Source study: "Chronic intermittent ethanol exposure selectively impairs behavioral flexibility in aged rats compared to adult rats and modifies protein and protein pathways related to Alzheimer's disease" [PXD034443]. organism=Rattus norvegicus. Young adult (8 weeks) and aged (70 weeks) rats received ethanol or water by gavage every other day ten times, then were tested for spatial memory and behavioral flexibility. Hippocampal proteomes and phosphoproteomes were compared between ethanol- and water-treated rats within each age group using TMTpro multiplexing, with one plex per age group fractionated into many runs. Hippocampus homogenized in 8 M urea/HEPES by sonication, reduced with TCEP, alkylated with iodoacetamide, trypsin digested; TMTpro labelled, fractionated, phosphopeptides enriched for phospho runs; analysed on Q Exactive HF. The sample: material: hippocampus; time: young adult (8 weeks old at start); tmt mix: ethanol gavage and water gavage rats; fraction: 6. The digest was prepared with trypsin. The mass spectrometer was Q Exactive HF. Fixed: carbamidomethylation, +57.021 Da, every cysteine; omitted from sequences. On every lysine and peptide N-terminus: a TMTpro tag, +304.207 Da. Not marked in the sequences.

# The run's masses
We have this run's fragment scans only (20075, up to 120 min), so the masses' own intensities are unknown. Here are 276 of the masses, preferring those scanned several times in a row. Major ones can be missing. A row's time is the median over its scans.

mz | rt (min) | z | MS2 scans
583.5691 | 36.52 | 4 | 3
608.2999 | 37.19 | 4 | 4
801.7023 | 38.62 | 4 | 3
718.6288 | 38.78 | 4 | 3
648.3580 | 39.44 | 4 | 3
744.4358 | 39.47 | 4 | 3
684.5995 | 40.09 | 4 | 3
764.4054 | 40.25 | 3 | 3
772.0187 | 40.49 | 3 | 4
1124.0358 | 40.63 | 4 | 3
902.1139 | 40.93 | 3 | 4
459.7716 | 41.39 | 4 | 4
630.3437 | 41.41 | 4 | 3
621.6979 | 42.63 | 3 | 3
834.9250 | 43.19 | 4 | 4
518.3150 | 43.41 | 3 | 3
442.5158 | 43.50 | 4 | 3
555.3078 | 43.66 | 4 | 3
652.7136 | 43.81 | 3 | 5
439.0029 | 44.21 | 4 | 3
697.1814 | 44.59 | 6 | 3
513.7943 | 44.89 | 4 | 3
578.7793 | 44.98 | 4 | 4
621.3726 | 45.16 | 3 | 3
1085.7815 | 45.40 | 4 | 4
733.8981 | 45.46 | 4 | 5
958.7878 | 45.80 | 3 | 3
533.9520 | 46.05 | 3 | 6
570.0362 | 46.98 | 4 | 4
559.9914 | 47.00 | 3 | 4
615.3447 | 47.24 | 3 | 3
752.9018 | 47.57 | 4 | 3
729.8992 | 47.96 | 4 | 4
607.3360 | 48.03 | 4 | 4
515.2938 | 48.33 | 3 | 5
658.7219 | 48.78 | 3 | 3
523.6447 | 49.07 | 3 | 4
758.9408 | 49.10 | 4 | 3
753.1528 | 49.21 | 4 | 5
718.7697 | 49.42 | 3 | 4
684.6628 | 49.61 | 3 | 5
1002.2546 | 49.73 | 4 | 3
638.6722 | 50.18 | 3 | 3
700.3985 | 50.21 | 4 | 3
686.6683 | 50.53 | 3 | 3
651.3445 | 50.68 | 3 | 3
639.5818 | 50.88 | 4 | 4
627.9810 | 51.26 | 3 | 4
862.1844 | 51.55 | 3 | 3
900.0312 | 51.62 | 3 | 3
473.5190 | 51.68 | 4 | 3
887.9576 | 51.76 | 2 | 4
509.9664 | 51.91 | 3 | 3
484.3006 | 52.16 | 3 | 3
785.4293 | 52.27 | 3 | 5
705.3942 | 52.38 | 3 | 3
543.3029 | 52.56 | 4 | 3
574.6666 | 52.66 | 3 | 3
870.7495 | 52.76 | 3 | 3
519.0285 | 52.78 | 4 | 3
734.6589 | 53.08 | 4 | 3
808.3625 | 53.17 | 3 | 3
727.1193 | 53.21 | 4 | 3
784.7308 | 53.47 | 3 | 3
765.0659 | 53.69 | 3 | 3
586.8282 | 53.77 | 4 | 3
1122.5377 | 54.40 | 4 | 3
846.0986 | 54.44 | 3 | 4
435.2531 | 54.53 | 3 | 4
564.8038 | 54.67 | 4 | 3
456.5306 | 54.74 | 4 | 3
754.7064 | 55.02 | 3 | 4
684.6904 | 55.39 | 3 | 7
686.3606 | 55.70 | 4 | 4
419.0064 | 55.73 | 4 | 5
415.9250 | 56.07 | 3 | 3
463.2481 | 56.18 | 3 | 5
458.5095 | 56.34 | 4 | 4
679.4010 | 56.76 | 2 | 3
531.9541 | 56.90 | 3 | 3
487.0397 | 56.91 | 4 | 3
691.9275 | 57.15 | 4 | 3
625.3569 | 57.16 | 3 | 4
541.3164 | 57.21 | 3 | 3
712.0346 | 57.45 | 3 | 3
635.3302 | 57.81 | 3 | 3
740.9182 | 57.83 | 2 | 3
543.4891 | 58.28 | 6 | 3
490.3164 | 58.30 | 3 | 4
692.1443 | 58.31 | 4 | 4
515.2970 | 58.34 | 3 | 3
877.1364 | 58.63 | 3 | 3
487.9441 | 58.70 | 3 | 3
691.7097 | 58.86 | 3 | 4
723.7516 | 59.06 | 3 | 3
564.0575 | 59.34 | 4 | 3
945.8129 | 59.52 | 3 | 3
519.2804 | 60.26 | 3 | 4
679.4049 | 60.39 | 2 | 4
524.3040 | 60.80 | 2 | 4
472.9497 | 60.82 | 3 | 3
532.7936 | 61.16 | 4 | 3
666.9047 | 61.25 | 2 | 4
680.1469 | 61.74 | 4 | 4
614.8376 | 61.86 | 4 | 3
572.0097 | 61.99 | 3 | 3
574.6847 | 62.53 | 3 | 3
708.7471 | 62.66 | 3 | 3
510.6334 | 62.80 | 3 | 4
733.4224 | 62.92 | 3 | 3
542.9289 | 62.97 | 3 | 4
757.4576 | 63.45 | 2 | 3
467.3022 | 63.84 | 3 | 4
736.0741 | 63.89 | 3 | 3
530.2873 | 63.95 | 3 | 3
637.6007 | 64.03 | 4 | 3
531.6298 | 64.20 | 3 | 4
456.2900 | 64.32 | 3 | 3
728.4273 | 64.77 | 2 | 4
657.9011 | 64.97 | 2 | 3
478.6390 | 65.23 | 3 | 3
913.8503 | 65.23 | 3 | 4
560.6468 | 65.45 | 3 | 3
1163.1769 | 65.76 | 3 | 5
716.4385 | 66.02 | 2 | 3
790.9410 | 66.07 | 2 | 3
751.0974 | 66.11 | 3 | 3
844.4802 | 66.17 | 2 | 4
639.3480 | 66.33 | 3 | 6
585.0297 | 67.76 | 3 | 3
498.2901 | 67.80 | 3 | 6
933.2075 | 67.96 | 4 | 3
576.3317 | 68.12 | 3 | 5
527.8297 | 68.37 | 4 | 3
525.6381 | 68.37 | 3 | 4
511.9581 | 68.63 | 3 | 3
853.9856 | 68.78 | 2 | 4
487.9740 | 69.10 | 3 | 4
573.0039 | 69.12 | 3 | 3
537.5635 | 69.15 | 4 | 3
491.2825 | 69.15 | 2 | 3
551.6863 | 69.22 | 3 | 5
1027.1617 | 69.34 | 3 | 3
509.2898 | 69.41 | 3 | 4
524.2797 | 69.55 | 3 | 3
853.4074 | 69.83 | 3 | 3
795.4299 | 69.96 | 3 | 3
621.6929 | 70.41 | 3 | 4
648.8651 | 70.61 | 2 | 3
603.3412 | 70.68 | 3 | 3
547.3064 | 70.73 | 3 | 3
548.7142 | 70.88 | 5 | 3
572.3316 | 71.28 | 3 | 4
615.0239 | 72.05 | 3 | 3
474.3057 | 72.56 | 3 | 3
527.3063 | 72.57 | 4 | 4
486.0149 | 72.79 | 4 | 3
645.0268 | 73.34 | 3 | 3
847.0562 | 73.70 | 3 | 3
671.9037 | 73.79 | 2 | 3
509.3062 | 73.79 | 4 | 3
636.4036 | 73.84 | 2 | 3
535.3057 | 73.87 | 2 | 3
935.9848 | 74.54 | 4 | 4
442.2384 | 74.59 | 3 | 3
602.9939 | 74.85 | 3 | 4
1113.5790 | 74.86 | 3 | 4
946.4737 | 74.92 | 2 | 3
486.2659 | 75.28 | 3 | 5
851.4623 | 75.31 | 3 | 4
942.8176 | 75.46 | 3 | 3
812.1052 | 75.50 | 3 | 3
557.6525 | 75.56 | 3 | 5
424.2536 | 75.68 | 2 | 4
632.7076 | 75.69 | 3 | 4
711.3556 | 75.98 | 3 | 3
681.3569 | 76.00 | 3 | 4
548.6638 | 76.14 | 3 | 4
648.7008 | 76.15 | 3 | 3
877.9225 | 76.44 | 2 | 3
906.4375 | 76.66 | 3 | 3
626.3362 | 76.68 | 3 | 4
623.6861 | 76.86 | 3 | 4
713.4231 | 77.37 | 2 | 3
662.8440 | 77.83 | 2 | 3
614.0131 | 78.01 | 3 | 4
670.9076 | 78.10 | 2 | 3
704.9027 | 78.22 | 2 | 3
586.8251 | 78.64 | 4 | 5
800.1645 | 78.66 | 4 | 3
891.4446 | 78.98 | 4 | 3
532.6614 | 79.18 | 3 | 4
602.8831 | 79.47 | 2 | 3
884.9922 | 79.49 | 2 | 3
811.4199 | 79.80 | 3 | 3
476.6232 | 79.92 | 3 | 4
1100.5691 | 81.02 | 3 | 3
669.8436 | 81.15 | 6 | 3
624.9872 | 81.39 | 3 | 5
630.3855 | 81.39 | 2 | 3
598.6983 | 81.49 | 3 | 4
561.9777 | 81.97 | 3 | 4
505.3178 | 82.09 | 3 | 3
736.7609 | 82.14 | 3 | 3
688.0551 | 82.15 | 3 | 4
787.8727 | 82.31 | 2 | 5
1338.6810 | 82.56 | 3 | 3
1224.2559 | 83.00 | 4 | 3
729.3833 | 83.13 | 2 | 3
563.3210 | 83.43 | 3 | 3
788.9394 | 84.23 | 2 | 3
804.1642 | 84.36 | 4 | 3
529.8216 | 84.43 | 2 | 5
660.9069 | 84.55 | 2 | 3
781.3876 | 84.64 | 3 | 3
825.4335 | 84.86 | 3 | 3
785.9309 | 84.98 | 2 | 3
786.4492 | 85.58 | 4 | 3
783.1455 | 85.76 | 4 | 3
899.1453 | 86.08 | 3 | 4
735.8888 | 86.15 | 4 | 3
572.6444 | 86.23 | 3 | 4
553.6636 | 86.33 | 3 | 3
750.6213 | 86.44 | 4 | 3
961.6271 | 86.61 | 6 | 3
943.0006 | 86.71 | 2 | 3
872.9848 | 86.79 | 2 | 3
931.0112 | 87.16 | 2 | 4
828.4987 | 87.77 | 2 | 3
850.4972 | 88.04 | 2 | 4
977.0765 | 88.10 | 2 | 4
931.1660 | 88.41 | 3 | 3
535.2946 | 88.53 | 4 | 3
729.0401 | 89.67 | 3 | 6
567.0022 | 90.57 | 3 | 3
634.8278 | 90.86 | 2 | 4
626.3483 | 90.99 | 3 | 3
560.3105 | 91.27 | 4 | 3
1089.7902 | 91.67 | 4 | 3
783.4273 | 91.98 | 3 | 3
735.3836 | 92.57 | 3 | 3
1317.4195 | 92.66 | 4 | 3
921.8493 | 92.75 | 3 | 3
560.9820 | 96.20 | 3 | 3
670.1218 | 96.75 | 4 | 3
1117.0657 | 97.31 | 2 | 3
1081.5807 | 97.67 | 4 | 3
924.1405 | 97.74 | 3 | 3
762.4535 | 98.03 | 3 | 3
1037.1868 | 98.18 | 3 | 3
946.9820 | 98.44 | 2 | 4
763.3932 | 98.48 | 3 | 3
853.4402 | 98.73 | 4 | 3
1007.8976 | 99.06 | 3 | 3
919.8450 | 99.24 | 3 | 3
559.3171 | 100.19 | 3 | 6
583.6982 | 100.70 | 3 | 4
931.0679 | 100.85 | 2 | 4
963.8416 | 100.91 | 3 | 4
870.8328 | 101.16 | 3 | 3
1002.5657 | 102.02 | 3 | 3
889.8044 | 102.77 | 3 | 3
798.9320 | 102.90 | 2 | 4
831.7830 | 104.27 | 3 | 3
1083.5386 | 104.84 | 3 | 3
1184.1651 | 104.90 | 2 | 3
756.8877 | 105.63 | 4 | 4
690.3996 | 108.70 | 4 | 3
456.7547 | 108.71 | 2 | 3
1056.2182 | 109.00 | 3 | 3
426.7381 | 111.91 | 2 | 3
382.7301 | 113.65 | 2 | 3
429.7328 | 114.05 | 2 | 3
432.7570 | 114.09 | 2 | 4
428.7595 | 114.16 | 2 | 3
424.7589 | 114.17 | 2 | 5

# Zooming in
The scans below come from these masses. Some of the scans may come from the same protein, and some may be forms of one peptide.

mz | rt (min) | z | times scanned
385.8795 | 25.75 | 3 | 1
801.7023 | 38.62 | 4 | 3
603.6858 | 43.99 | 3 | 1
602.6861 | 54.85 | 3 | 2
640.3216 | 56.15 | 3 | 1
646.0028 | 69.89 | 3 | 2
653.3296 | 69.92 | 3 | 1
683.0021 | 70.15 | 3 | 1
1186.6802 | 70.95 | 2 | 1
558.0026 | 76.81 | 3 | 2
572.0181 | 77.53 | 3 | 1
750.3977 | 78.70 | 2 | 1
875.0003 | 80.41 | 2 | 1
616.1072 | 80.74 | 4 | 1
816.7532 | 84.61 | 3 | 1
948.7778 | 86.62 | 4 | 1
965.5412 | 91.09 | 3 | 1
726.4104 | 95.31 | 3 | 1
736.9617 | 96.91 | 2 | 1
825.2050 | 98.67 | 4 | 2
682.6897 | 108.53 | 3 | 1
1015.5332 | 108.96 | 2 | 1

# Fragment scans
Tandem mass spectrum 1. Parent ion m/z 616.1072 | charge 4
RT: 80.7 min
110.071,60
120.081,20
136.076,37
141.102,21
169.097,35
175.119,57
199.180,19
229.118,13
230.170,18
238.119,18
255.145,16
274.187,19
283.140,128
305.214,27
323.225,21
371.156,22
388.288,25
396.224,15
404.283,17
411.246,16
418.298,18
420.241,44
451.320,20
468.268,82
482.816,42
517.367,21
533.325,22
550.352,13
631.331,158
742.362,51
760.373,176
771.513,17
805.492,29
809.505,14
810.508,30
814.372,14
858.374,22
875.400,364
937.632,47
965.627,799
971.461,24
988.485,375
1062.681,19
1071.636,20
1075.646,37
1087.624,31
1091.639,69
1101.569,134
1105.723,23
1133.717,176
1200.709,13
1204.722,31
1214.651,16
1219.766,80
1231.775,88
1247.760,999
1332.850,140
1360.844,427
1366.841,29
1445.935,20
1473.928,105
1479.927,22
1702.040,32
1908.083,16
Ions assigned:
110.071,imm. H
136.076,imm. Y
141.102,internal-PA-28
169.097,internal-PA
175.119,y1
229.118,internal-LD
274.187,y2
283.140,internal-PAN
305.214,cleaved tag
396.224,internal-PANI
411.246,y3
420.241,b1
468.268,y4
533.325,b2
631.331,y5
742.362,y6-18
760.373,y6
858.374,y7-17
875.400,y7
937.632,a3
965.627,b3
971.461,y8-17
988.485,y8
1062.681,b4
1101.569,y9
1105.723,a5
1133.717,b5
1214.651,y10
1219.766,a6
1247.760,b6
1332.850,a7
1360.844,b7
1445.935,a8
1473.928,b8
1702.040,b10
Peptide call: DLKPANILLDEYGHVR (prob. 0.99)
Source protein: G protein-coupled receptor kinase 3 (Grk3, P26819)

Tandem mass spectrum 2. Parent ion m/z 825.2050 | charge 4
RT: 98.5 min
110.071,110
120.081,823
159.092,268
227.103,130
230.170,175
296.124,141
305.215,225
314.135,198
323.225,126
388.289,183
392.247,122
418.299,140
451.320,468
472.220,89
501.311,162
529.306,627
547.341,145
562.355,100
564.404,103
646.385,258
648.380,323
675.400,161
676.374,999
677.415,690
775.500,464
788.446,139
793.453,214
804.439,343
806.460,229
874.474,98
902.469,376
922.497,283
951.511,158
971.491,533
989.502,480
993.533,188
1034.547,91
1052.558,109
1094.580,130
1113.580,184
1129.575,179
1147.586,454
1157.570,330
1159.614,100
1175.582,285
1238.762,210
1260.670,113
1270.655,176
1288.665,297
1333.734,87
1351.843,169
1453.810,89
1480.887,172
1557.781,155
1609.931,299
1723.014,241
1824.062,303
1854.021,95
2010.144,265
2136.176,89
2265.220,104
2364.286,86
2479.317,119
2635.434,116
Ions assigned:
110.071,imm. H
120.081,imm. F
159.092,imm. W
227.103,internal-PE
296.124,internal-PES-18
305.215,cleaved tag
314.135,internal-PES
392.247,b1
451.320,y1
501.311,a2
529.306,b2
562.355,y2-18
648.380,a3
676.374,b3
677.415,y3
788.446,y4-18
806.460,y4
874.474,b16^3
902.469,b5
971.491,b6-18
989.502,b6
1147.586,a7
1157.570,b7-18
1175.582,b7
1238.762,y5
1260.670,a8
1270.655,b8-18
1288.665,b8
1351.843,y6
1480.887,y7
1557.781,b10-18
1609.931,y8
1723.014,y9
1824.062,y10
2010.144,y11
Peptide call: SHFPESWLWTIEELKEPEK (prob. 0.99)
Source protein: Complement C3 (C3, P01026)

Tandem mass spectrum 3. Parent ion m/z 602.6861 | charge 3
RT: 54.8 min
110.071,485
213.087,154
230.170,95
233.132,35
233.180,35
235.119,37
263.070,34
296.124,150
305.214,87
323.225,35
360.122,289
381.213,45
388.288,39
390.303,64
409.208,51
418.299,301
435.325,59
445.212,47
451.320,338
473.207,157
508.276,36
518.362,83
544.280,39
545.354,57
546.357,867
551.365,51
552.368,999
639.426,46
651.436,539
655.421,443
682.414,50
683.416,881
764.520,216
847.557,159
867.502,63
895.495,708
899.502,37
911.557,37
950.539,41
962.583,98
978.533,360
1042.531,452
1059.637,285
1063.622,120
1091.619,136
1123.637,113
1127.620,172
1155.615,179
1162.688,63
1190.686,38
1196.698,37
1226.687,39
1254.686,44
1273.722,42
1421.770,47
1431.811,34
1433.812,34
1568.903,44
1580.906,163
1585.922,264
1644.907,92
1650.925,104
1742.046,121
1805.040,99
Ions assigned:
110.071,imm. H
213.087,internal-PD
235.119,internal-HP
263.070,internal-DM(+15.99)
305.214,cleaved tag
360.122,internal-PDM(+15.99)
390.303,a1
418.299,b1
451.320,y1
473.207,internal-PDM(+15.99)L
518.362,a2
546.357,b2
552.368,y2
651.436,y3
655.421,a3
683.416,b3
764.520,y4
847.557,y5-64
867.502,a5
895.495,b5
911.557,y5
962.583,y6-64
978.533,b6-64
1042.531,b6
1059.637,y7-64
1091.619,b7-64
1123.637,y7
1127.620,a7
1155.615,b7
1190.686,b8-64
1196.698,y8-64
1226.687,a8
1254.686,b8
Peptide call: LQHPDM(+15.99)LVTK (prob. 0.99)
Source protein: Band 4.1-like protein 1 (Epb41l1, Q9WTP0)

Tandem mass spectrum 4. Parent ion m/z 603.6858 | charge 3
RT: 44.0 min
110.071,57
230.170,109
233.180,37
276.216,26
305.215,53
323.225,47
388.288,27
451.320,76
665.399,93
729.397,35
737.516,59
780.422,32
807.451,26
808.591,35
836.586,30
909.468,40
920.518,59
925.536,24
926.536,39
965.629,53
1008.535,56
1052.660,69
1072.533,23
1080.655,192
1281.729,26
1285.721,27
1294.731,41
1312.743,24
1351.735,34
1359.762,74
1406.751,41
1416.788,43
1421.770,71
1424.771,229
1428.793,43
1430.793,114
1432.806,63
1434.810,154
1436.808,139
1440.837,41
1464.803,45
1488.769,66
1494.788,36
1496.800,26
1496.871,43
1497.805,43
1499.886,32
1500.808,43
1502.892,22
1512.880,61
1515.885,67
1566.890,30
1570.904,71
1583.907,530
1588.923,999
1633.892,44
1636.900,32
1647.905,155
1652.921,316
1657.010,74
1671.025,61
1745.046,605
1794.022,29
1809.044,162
Ions assigned:
305.215,cleaved tag
451.320,y1
665.399,y3-64
729.397,y3
737.516,b1
780.422,y4-64
808.591,a2
836.586,b2
909.468,y5-64
965.629,b3
1008.535,y6-64
1052.660,a4
1072.533,y6
1080.655,b4
1294.731,b6-64
1809.044,p
Peptide call: KVEDM(+15.99)MK (prob. 0.45); KVEDMM(+15.99)K (prob. 0.40)
Source protein: Elongation factor 2 (Eef2, P05197)

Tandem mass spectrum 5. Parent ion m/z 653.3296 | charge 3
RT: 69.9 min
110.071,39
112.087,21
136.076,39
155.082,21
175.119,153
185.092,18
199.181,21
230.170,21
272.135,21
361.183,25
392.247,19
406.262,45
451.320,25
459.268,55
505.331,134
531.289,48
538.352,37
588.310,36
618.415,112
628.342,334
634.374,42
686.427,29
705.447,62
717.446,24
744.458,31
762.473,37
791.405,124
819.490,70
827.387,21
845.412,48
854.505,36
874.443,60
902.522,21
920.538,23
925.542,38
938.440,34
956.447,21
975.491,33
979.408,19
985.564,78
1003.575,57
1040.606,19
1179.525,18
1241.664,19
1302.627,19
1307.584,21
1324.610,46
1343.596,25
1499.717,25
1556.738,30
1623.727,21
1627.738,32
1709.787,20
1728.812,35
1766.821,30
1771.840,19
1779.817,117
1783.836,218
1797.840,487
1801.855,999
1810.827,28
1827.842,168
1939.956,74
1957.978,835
Ions assigned:
112.087,imm. R-17
175.119,y1
272.135,y2-17
392.247,b1
459.268,y4
505.331,b2
588.310,y5
634.374,b3
845.412,y7
979.408,y8-17
1179.525,y10-17
1307.584,y11-17
1324.610,y11
1499.717,b10
1556.738,b11
1957.978,p
Peptide call: SIEQSIEQEEGLNR with a sodium ion in place of a proton (+21.982 Da) (unlocalised) (prob. 0.90)
Source protein: Syntaxin-1A (Stx1a, P32851)

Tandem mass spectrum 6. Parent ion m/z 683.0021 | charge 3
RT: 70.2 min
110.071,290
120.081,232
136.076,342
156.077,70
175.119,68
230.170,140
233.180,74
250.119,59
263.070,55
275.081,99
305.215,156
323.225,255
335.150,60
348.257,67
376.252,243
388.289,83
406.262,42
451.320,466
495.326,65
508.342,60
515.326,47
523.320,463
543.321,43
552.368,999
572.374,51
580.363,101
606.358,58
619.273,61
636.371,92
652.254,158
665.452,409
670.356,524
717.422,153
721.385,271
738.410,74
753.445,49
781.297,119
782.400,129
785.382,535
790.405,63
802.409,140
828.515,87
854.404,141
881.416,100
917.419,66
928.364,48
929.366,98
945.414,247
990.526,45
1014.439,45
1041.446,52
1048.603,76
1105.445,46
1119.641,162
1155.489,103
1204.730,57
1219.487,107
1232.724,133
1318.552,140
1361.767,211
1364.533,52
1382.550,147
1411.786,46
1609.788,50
Ions assigned:
120.081,imm. F
136.076,imm. Y
263.070,internal-M(+15.99)D
275.081,internal-CN
305.215,cleaved tag
348.257,a1
376.252,b1
451.320,y1
495.326,a2
523.320,b2
552.368,y2
606.358,b3-64
665.452,y3
670.356,b3
721.385,b4-64
785.382,b4
828.515,y4
881.416,b5-64
917.419,a5
945.414,b5
1041.446,b6-64
1105.445,b6
1155.489,b7-64
1219.487,b7
1318.552,b8-64
1364.533,b8-18
1382.550,b8
Peptide call: AFM(+15.99)DCCNYITK (prob. 0.99)
Source protein: Complement C3 (C3, P01026)

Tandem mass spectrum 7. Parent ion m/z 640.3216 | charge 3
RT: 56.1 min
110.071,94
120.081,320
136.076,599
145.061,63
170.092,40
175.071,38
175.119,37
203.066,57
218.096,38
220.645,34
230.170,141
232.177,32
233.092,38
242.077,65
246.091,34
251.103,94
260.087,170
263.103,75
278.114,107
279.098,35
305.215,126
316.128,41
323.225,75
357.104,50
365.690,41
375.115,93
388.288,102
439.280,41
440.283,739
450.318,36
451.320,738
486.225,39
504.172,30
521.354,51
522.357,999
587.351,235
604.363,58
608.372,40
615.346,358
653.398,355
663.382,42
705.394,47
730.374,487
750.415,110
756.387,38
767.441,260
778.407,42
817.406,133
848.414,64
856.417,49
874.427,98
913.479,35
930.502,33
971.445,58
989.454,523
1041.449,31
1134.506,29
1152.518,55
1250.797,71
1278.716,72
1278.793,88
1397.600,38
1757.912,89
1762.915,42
Ions assigned:
120.081,imm. F
136.076,imm. Y
145.061,internal-SG
175.071,internal-DS-28
203.066,internal-DS
218.096,internal-NM-28
242.077,internal-DSG-18
246.091,internal-NM
251.103,internal-DY-28
260.087,internal-DSG
263.103,internal-FD
278.114,internal-YN
279.098,internal-DY
305.215,cleaved tag
375.115,internal-DSGD
440.283,a1
451.320,y1
522.357,y2
587.351,a2
615.346,b2
653.398,y3
730.374,b3
750.415,y4-17
767.441,y4
817.406,b4
856.417,b5-18
874.427,b5
913.479,y5-17
930.502,y5
971.445,b6-18
989.454,b6
1134.506,b7-18
1152.518,b7
1397.600,b9
Peptide call: YFDSGDYNMAK (prob. 0.99)
Source protein: Alpha-endosulfine (Ensa, P60841) (or a close relative)

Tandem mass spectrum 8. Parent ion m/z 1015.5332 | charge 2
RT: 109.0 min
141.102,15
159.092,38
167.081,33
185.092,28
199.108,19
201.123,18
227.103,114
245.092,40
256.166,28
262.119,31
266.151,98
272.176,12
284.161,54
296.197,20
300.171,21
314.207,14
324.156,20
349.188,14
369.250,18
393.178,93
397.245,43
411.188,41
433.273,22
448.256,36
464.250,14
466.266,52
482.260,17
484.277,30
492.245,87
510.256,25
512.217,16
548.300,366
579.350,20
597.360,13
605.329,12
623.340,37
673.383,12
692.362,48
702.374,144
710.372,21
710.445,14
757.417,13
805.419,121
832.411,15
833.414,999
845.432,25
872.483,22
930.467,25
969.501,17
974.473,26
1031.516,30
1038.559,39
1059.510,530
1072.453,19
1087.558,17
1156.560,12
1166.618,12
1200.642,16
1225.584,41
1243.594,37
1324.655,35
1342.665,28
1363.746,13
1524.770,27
Ions assigned:
159.092,imm. W
167.081,internal-PS-18
185.092,internal-PS
199.108,internal-PE-28
201.123,internal-LS
227.103,internal-PE
262.119,y2
266.151,internal-PSV-18
272.176,internal-LW-28
284.161,internal-PSV
296.197,internal-LSL-18
300.171,internal-LW
314.207,internal-LSL
324.156,internal-PEP
397.245,internal-PSVL
411.188,internal-PEPS
433.273,b2
484.277,internal-PSVLS
510.256,internal-PEPSV
512.217,internal-PGMPE
548.300,b3
597.360,internal-PSVLSL
623.340,internal-PEPSVL
702.374,b5
805.419,a6
833.414,b6
930.467,b7
1031.516,a8
1059.510,b8
1156.560,b9
1225.584,b10-18
1243.594,b10
1324.655,b11-18
1342.665,b11
1524.770,b13-18
Peptide call: GADPGMPEPSVLSLLWG (prob. 0.99)
Source protein: Mitochondrial import receptor subunit TOM7 homolog (Tomm7, D3ZMR1)

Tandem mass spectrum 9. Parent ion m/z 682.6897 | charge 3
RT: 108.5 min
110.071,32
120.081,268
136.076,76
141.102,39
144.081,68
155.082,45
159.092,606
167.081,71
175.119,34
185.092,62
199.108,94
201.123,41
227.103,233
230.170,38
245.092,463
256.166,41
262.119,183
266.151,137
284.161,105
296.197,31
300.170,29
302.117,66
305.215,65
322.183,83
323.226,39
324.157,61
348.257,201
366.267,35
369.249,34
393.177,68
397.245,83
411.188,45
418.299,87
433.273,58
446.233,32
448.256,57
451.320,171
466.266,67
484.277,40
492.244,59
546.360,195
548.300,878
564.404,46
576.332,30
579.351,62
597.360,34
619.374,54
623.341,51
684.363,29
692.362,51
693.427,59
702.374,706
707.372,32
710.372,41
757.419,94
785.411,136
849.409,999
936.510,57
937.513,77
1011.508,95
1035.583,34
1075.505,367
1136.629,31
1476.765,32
Relative to scan 8, this peptide measures about 16.00 Da heavier. Shared peaks include that scan's b2, b3, b5 and y2. Moved by the same mass: that scan's b6 to 849.409, b8 to 1075.505.
Ions assigned:
155.082,internal-PG
159.092,imm. W
167.081,internal-PS-18
185.092,internal-PS
199.108,internal-PE-28
201.123,internal-LS
227.103,internal-PE
262.119,y2
266.151,internal-PSV-18
284.161,internal-PSV
300.170,internal-LW
302.117,internal-PGM(+15.99)
305.215,cleaved tag
324.157,internal-PEP
397.245,internal-PSVL
411.188,internal-PEPS
433.273,b2
484.277,internal-PSVLS
548.300,b3
597.360,internal-PSVLSL
623.341,internal-PEPSVL
684.363,b5-18
702.374,b5
785.411,b6-64
849.409,b6
1011.508,b8-64
1075.505,b8
Peptide call: GADPGM(+15.99)PEPSVLSLLWG (prob. 0.90)
Source protein: Mitochondrial import receptor subunit TOM7 homolog (Tomm7, D3ZMR1)

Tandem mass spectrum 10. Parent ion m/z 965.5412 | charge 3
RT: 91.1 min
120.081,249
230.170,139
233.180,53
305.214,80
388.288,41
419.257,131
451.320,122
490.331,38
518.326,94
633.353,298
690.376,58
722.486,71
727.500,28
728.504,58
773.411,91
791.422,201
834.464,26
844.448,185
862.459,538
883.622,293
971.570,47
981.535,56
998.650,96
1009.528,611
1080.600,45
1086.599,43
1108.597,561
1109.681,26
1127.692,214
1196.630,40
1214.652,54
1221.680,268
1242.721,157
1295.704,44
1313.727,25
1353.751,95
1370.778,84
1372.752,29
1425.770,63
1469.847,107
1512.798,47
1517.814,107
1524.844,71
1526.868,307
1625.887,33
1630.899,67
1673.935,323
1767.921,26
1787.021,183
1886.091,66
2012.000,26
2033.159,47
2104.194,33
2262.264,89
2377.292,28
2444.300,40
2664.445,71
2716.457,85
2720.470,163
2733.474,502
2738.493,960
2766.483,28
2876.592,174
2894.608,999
Ions assigned:
120.081,imm. F
305.214,cleaved tag
419.257,b1
451.320,y1
490.331,a2
518.326,b2
633.353,b3
690.376,b4
773.411,b5-18
791.422,b5
834.464,a6
844.448,b6-18
862.459,b6
883.622,y2
981.535,a7
998.650,y3
1009.528,b7
1080.600,a8
1108.597,b8
1109.681,y4-18
1127.692,y4
1221.680,b9
1242.721,y5
1353.751,y6-17
1370.778,y6
1425.770,b11
1469.847,y7
1524.844,b12
1526.868,y8
1673.935,y9
1767.921,b14
1787.021,y10
1886.091,y11
2012.000,b16
2033.159,y12
2104.194,y13
2262.264,y15
2377.292,y16
2444.300,b17
2894.608,p
Peptide call: NVDGTAFVIFGVQDEDKK (prob. 0.99)
Source protein: Complement C3 (C3, P01026)

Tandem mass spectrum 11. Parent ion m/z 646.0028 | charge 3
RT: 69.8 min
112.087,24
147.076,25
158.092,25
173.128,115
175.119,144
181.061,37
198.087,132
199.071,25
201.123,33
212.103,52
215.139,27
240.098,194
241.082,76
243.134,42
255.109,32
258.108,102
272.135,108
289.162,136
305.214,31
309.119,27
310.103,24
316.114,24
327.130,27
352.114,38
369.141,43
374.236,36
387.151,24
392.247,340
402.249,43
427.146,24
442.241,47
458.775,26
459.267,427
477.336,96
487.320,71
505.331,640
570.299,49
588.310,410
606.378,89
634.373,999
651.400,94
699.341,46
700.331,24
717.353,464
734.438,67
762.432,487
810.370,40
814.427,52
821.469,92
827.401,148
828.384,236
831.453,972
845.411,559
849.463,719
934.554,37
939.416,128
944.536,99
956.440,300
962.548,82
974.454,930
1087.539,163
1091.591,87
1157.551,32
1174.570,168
Relative to scan 5, the neutral mass is about 21.98 Da lighter. Shared peaks include that scan's b1, b2, b3, y1, y4, y5 and y7.
Ions assigned:
112.087,imm. R-17
158.092,y1-17
173.128,internal-SI-28
175.119,y1
201.123,internal-SI
215.139,internal-IE-28
240.098,internal-EQ-18
243.134,internal-IE
258.108,internal-EQ
272.135,y2-17
289.162,y2
305.214,cleaved tag
316.114,internal-EEG
369.141,internal-EQE-18
387.151,internal-EQE
392.247,b1
402.249,y3
442.241,y4-17
459.267,y4
477.336,a2
487.320,b2-18
505.331,b2
570.299,y5-18
588.310,y5
606.378,a3
634.373,b3
699.341,y6-18
700.331,y6-17
717.353,y6
734.438,a4
762.432,b4
821.469,a5
827.401,y7-18
828.384,y7-17
831.453,b5-18
845.411,y7
849.463,b5
934.554,a6
944.536,b6-18
956.440,y8-18
962.548,b6
974.454,y8
1087.539,y9
1091.591,b7
1157.551,y10-17
1174.570,y10
Peptide call: SIEQSIEQEEGLNR (prob. 0.99)
Source protein: Syntaxin-1A (Stx1a, P32851)

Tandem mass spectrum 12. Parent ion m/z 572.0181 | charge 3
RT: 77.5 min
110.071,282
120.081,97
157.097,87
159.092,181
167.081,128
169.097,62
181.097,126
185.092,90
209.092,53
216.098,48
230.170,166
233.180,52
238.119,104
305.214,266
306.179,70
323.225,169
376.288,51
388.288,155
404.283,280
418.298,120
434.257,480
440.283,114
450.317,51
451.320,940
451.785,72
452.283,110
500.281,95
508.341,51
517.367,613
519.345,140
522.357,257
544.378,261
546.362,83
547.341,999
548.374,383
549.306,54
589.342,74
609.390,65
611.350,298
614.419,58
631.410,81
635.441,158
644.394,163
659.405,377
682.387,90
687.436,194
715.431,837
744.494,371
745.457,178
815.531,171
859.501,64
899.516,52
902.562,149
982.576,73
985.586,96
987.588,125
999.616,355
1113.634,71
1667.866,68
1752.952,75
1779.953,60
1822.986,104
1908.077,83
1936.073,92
Ions assigned:
157.097,internal-PS-28
167.081,internal-PS-18
169.097,internal-PA
181.097,internal-T(-18.01)P
185.092,internal-PS
305.214,cleaved tag
434.257,b1
451.320,y1
451.785,y6^2
519.345,a2
547.341,b2
548.374,y2
549.306,internal-PSALT(-18.01)P
631.410,y3
644.394,b3
687.436,a4
715.431,b4
744.494,y4
815.531,y5
899.516,b6
902.562,y6
999.616,y7
Peptide call: EIPAPSALT(-18.01)PK (prob. 0.90)
Source protein: Plasma membrane calcium-transporting ATPase 3 (Atp2b3, Q64568)

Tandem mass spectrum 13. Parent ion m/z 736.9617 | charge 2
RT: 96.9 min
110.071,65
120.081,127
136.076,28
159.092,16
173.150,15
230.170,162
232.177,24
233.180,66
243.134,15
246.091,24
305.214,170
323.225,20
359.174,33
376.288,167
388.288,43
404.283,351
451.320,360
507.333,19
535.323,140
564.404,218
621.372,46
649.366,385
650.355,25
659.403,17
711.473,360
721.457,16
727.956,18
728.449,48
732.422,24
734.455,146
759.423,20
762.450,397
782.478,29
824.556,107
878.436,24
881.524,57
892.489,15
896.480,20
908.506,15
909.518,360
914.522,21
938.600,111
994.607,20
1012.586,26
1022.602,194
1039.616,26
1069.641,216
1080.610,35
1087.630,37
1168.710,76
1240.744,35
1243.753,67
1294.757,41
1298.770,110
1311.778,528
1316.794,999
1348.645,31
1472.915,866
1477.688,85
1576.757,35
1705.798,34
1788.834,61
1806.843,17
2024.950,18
Ions assigned:
120.081,imm. F
246.091,internal-MN
305.214,cleaved tag
359.174,internal-MNI
376.288,a1
404.283,b1
451.320,y1
507.333,a2
535.323,b2
564.404,y2
621.372,a3
649.366,b3
711.473,y3
727.956,p-18^2
728.449,p-17^2
734.455,a4
762.450,b4
824.556,y4
881.524,a5
892.489,b5-17
909.518,b5
938.600,y5
994.607,a6
1022.602,b6
1069.641,y6
1472.915,p
Peptide call: VMNIFLK (prob. 0.99)
Source protein: Complement C3 (C3, P01026)

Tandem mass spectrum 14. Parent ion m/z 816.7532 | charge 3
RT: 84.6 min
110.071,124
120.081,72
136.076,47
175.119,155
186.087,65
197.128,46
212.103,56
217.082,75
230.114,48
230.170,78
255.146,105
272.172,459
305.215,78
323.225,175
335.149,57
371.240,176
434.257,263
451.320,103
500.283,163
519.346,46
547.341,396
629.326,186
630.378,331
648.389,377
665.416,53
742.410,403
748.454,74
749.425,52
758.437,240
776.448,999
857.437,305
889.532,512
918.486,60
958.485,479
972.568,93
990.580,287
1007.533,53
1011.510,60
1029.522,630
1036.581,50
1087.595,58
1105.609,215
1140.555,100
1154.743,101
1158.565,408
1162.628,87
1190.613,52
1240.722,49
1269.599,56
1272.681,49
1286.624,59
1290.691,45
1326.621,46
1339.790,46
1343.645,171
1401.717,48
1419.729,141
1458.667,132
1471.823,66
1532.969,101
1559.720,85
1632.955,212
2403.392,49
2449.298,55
Ions assigned:
175.119,y1
186.087,internal-GQ
197.128,internal-VP
212.103,internal-TQ-18
217.082,internal-TD
230.114,internal-TQ
255.146,y2-17
272.172,y2
305.215,cleaved tag
371.240,y3
434.257,b1
500.283,y4
519.346,a2
547.341,b2
629.326,y5
630.378,b3-18
648.389,b3
742.410,y6
748.454,a4
758.437,b4-18
776.448,b4
857.437,y7
889.532,b5
958.485,y8
972.568,b6-18
990.580,b6
1011.510,y9-18
1029.522,y9
1087.595,b7-18
1105.609,b7
1140.555,y10-18
1158.565,y10
1162.628,b8
1269.599,y11-17
1272.681,b9-18
1286.624,y11
1290.691,b9
1326.621,y12-17
1343.645,y12
1401.717,b10-18
1419.729,b10
1458.667,y13
1559.720,y14
Peptide call: EITQLTDGQEATDLEEVPR (prob. 0.99)
Source protein: Coiled-coil domain containing 149 (Ccdc149, A0A8I6ARX4)

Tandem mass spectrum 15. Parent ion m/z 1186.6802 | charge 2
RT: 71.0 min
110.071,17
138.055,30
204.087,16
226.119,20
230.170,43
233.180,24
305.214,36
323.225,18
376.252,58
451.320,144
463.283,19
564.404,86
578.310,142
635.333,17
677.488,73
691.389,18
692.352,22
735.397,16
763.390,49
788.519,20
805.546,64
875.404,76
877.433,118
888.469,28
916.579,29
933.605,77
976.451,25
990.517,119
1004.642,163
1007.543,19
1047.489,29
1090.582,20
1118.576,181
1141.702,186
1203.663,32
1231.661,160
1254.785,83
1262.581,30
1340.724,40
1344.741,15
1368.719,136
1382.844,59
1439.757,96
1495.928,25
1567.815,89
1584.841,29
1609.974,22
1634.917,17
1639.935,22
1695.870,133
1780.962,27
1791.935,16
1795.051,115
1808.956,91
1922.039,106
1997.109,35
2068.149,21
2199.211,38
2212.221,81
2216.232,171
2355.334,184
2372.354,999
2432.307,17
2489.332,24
Ions assigned:
110.071,imm. H
305.214,cleaved tag
376.252,b1
451.320,y1
463.283,b2
564.404,y2
578.310,b3
635.333,b4
677.488,y3
692.352,b5
735.397,a6
763.390,b6
788.519,y4-17
805.546,y4
877.433,b7
916.579,y5-17
933.605,y5
990.517,b8
1004.642,y6
1090.582,a9
1118.576,b9
1141.702,y7
1203.663,a10
1231.661,b10
1254.785,y8
1340.724,a11
1368.719,b11
1382.844,y9
1439.757,b12
1495.928,y10
1567.815,b13
1609.974,y11
1695.870,b14
1780.962,a15
1791.935,b15-17
1795.051,y14
1808.956,b15
1922.039,b16
1997.109,y16
2372.354,p
Peptide call: ASDGGANIQLHAQQLLK (prob. 0.99)
Source protein: Serine/threonine-protein kinase SIK3 (Sik3, M0RD40)

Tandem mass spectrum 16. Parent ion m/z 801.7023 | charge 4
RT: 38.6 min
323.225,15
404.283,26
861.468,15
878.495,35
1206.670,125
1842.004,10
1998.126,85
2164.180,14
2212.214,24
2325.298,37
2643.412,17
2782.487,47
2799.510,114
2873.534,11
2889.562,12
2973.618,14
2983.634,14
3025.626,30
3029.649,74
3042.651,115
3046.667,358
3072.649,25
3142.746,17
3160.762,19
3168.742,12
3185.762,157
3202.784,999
Ions assigned:
404.283,b1
861.468,y7-17
878.495,y7
1206.670,y10
1998.126,b13
2164.180,y16
2782.487,y22-18
Peptide call: VPASQPRPESKPDSQIPPQRPQR (prob. 0.60)
Source protein: Ras GTPase-activating protein-binding protein 1 (G3bp1, D3ZYS7), if the peptide is right

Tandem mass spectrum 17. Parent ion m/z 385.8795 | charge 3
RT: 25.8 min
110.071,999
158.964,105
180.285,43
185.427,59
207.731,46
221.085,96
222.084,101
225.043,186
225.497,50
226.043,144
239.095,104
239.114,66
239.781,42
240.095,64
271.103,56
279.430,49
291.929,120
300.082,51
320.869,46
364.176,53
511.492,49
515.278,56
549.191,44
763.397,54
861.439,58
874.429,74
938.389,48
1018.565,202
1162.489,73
Ions assigned: no ion series assigned
Peptide call: STAEMIIS (prob. 0.60)
Source protein: Histidine rich calcium binding protein (Hrc, A0A8I6AUL9), if the peptide is right

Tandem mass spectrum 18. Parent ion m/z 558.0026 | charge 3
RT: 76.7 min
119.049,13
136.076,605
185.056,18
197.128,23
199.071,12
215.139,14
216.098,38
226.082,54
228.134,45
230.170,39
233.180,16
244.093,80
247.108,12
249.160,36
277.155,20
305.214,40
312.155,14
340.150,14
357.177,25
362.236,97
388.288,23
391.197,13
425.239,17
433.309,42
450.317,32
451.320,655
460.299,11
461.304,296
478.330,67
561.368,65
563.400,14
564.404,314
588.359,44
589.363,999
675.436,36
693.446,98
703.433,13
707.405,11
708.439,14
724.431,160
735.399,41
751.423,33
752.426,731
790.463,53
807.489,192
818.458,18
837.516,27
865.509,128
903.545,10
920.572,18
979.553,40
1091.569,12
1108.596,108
Ions assigned:
136.076,imm. Y
216.098,internal-NE-28
226.082,internal-NE-18
228.134,internal-VQ
244.093,internal-NE
249.160,internal-YL-28
277.155,internal-YL
305.214,cleaved tag
357.177,internal-LNE
362.236,b1
391.197,internal-VQY
433.309,a2
451.320,y1
461.304,b2
561.368,a3
564.404,y2
589.363,b3
675.436,y3-18
693.446,y3
724.431,a4
735.399,b4-17
752.426,b4
790.463,y4-17
807.489,y4
837.516,a5
865.509,b5
903.545,y5-17
920.572,y5
979.553,b6
1091.569,b7-17
1108.596,b7
Peptide call: GVQYLNEIK (prob. 0.99)
Source protein: Elongation factor 2 (Eef2, P05197)

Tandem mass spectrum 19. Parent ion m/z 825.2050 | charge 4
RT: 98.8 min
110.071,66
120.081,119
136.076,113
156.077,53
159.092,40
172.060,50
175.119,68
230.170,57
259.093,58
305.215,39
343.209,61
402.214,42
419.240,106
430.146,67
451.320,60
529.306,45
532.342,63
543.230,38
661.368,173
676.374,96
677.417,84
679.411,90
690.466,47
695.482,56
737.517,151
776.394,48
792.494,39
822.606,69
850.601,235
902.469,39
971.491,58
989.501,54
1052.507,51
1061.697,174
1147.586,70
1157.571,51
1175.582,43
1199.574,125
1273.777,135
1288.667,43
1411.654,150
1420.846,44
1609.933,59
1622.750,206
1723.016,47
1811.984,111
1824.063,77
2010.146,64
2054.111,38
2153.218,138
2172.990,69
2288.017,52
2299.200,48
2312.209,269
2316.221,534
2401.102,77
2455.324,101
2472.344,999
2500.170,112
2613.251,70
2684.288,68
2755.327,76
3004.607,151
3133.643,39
Same precursor as scan 2 and at about the same time. The peaks in common include that scan's b7, b8, y1, y3, y8, y9, y10 and y11.
Ions assigned:
110.071,imm. H
120.081,imm. F
159.092,imm. W
305.215,cleaved tag
451.320,y1
529.306,b2
676.374,b3
677.417,y3
902.469,b5
971.491,b6-18
989.501,b6
1147.586,a7
1157.571,b7-18
1175.582,b7
1288.667,b8
1609.933,y8
1723.016,y9
1824.063,y10
2010.146,y11
Peptide call: SHFPESWLWTIEELKEPEK (prob. 0.99)
Source protein: Complement C3 (C3, P01026)
Further peaks fit a co-eluting peptide: KIPNPDFFEDLEPFR (3+, m/z 824.79): y1 175.119, y3 419.240, y5 661.368, y6 776.394, b2 850.601, y8 1052.507, b4 1061.697, y9 1199.574, b6 1273.777, y11 1411.654, b7 1420.846, y13 1622.750, b10 1811.984, b12 2054.111

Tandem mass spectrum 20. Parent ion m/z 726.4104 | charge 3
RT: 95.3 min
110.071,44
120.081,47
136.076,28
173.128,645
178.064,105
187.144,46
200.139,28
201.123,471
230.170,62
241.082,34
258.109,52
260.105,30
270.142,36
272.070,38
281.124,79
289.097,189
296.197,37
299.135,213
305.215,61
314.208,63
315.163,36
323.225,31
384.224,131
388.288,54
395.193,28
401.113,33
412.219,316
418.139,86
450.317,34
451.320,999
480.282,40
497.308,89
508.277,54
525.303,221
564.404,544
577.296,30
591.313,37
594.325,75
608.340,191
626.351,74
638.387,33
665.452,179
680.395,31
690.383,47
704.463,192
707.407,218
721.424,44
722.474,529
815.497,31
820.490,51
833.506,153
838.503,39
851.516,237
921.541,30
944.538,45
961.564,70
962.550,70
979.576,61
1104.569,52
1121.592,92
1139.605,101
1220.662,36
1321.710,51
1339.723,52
Ions assigned: no ion series assigned
Peptide call: unassigned

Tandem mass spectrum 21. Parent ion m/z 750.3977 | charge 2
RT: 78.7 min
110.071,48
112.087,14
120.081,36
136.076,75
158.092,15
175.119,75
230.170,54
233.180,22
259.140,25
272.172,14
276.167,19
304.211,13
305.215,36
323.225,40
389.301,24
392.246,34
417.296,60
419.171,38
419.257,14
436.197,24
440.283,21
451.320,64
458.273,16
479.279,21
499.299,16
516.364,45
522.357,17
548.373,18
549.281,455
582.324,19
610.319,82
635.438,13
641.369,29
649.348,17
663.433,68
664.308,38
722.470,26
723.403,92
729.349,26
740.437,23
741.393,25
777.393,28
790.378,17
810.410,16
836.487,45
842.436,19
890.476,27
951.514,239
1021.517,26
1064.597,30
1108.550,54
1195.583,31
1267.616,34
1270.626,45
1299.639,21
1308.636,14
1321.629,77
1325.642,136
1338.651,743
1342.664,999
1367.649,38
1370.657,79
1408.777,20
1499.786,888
Ions assigned:
112.087,imm. R-17
158.092,y1-17
175.119,y1
259.140,y2-17
276.167,y2
305.215,cleaved tag
392.246,b1
419.171,y3-17
436.197,y3
479.279,b2
549.281,y4
582.324,a3
610.319,b3
664.308,y5
723.403,b4
741.393,p-18^2
777.393,y6
836.487,b5
890.476,y7
951.514,b6
1021.517,y8
1064.597,b7
1108.550,y9
1499.786,p
Peptide call: SSMILDICTR (prob. 0.99)
Source protein: Complement C3 (C3, P01026)

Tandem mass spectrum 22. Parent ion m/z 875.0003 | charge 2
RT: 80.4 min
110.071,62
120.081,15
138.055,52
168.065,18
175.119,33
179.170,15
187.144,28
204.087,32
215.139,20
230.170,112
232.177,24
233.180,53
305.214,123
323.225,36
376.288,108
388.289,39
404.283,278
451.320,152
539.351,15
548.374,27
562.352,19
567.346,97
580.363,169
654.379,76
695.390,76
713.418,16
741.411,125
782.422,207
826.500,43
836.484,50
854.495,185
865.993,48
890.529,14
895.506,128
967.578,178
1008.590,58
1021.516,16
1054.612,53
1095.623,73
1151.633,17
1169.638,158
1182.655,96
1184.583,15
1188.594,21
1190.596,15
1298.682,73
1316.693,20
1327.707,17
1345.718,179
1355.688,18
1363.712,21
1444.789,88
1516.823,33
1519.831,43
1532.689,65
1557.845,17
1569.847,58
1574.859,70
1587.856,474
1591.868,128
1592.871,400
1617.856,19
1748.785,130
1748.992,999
Ions assigned:
305.214,cleaved tag
376.288,a1
404.283,b1
451.320,y1
539.351,a2
562.352,y2-18
567.346,b2
580.363,y2
654.379,b3
695.390,y3
713.418,a4
741.411,b4
782.422,y4
826.500,a5
836.484,b5-18
854.495,b5
865.993,p-18^2
895.506,y5
967.578,b6
1008.590,y6
1054.612,b7
1095.623,y7
1151.633,b8-18
1169.638,b8
1182.655,y8
1298.682,b9
1327.707,y9-18
1345.718,y9
1748.992,p
Peptide call: VYSSLLSDEK (prob. 0.99)
Source protein: Ubiquitin-protein ligase E3A (Ube3a, A0ABK0L068)

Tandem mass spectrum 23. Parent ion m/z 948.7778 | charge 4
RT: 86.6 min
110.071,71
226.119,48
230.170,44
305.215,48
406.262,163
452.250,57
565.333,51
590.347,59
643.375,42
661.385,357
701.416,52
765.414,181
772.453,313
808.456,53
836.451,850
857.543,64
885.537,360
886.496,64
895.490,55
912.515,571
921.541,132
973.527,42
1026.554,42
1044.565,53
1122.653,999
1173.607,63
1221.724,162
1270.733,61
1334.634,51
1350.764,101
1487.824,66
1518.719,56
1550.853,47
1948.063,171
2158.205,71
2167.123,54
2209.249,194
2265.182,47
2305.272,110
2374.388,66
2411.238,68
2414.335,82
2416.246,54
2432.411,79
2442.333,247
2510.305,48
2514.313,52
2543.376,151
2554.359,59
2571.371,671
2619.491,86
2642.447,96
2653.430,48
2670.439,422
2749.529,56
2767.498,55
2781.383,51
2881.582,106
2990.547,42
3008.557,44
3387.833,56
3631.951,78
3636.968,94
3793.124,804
Ions assigned:
110.071,imm. H
226.119,internal-PQ
305.215,cleaved tag
406.262,b1
590.347,b3
643.375,b4-18
661.385,b4
886.496,b6
895.490,y8-17
912.515,y8
973.527,b7
1026.554,b8-18
1044.565,b8
1122.653,y10
1173.607,b9
1221.724,y11
1350.764,y12
1487.824,y13
1948.063,b14
2158.205,b16
2305.272,b17
2374.388,y18
2414.335,a18
2442.333,b18
2543.376,a19
2554.359,b19-17
2571.371,b19
2619.491,y21
2642.447,a20
2653.430,b20-17
2670.439,b20
2767.498,b21
Peptide call: TPSAPQSAESTGPKPLFHEVPIPPVITETR (prob. 0.99)
Source protein: Ankyrin-3 (Ank3, O70511)

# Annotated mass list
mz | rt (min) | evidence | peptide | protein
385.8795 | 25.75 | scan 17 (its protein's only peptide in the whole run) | STAEMIIS (uncertain) | Hrc, if the peptide is right (rests on one peptide)
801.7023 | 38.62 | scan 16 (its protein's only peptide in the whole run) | VPASQPRPESKPDSQIPPQRPQR (uncertain) | G3bp1, if the peptide is right (rests on one peptide)
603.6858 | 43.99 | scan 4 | KVEDM(+15.99)MK (site uncertain) | Eef2
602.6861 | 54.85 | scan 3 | LQHPDM(+15.99)LVTK | Epb41l1
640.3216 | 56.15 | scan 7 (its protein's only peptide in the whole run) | YFDSGDYNMAK | Ensa (or a close relative) (rests on one peptide)
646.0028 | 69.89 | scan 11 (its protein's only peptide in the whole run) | SIEQSIEQEEGLNR | Stx1a (rests on one peptide)
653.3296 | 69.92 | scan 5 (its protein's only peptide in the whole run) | SIEQSIEQEEGLNR + a sodium ion in place of a proton (+21.982 Da) (site open) | Stx1a (rests on one peptide)
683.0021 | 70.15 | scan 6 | AFM(+15.99)DCCNYITK | C3
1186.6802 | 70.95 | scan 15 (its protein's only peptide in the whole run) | ASDGGANIQLHAQQLLK | Sik3 (rests on one peptide)
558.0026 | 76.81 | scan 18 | GVQYLNEIK | Eef2
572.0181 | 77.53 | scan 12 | EIPAPSALT(-18.01)PK | Atp2b3
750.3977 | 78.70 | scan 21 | SSMILDICTR | C3
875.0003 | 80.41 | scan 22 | VYSSLLSDEK | Ube3a
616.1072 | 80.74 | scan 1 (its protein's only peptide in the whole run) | DLKPANILLDEYGHVR | Grk3 (rests on one peptide)
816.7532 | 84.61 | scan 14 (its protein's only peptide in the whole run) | EITQLTDGQEATDLEEVPR | Ccdc149 (rests on one peptide)
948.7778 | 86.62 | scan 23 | TPSAPQSAESTGPKPLFHEVPIPPVITETR | Ank3
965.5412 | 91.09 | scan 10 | NVDGTAFVIFGVQDEDKK | C3
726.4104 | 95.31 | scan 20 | no label | -
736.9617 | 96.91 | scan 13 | VMNIFLK | C3
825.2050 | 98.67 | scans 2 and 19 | SHFPESWLWTIEELKEPEK | C3
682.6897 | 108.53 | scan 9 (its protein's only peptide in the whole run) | GADPGM(+15.99)PEPSVLSLLWG | Tomm7 (rests on one peptide)
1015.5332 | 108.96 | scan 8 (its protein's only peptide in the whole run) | GADPGMPEPSVLSLLWG | Tomm7 (rests on one peptide)

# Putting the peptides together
- Scans 2, 6, 10, 13, 19 and 21: 5 peptides of Complement C3 (C3, P01026). These scans cover residues 264-281, 723-733, 765-783, 790-796 and 1382-1391 of its 1663 residues.
- Scans 4 and 18: 2 peptides of Elongation factor 2 (Eef2, P05197). These scans cover residues 252-258 and 668-676 of its 858 residues.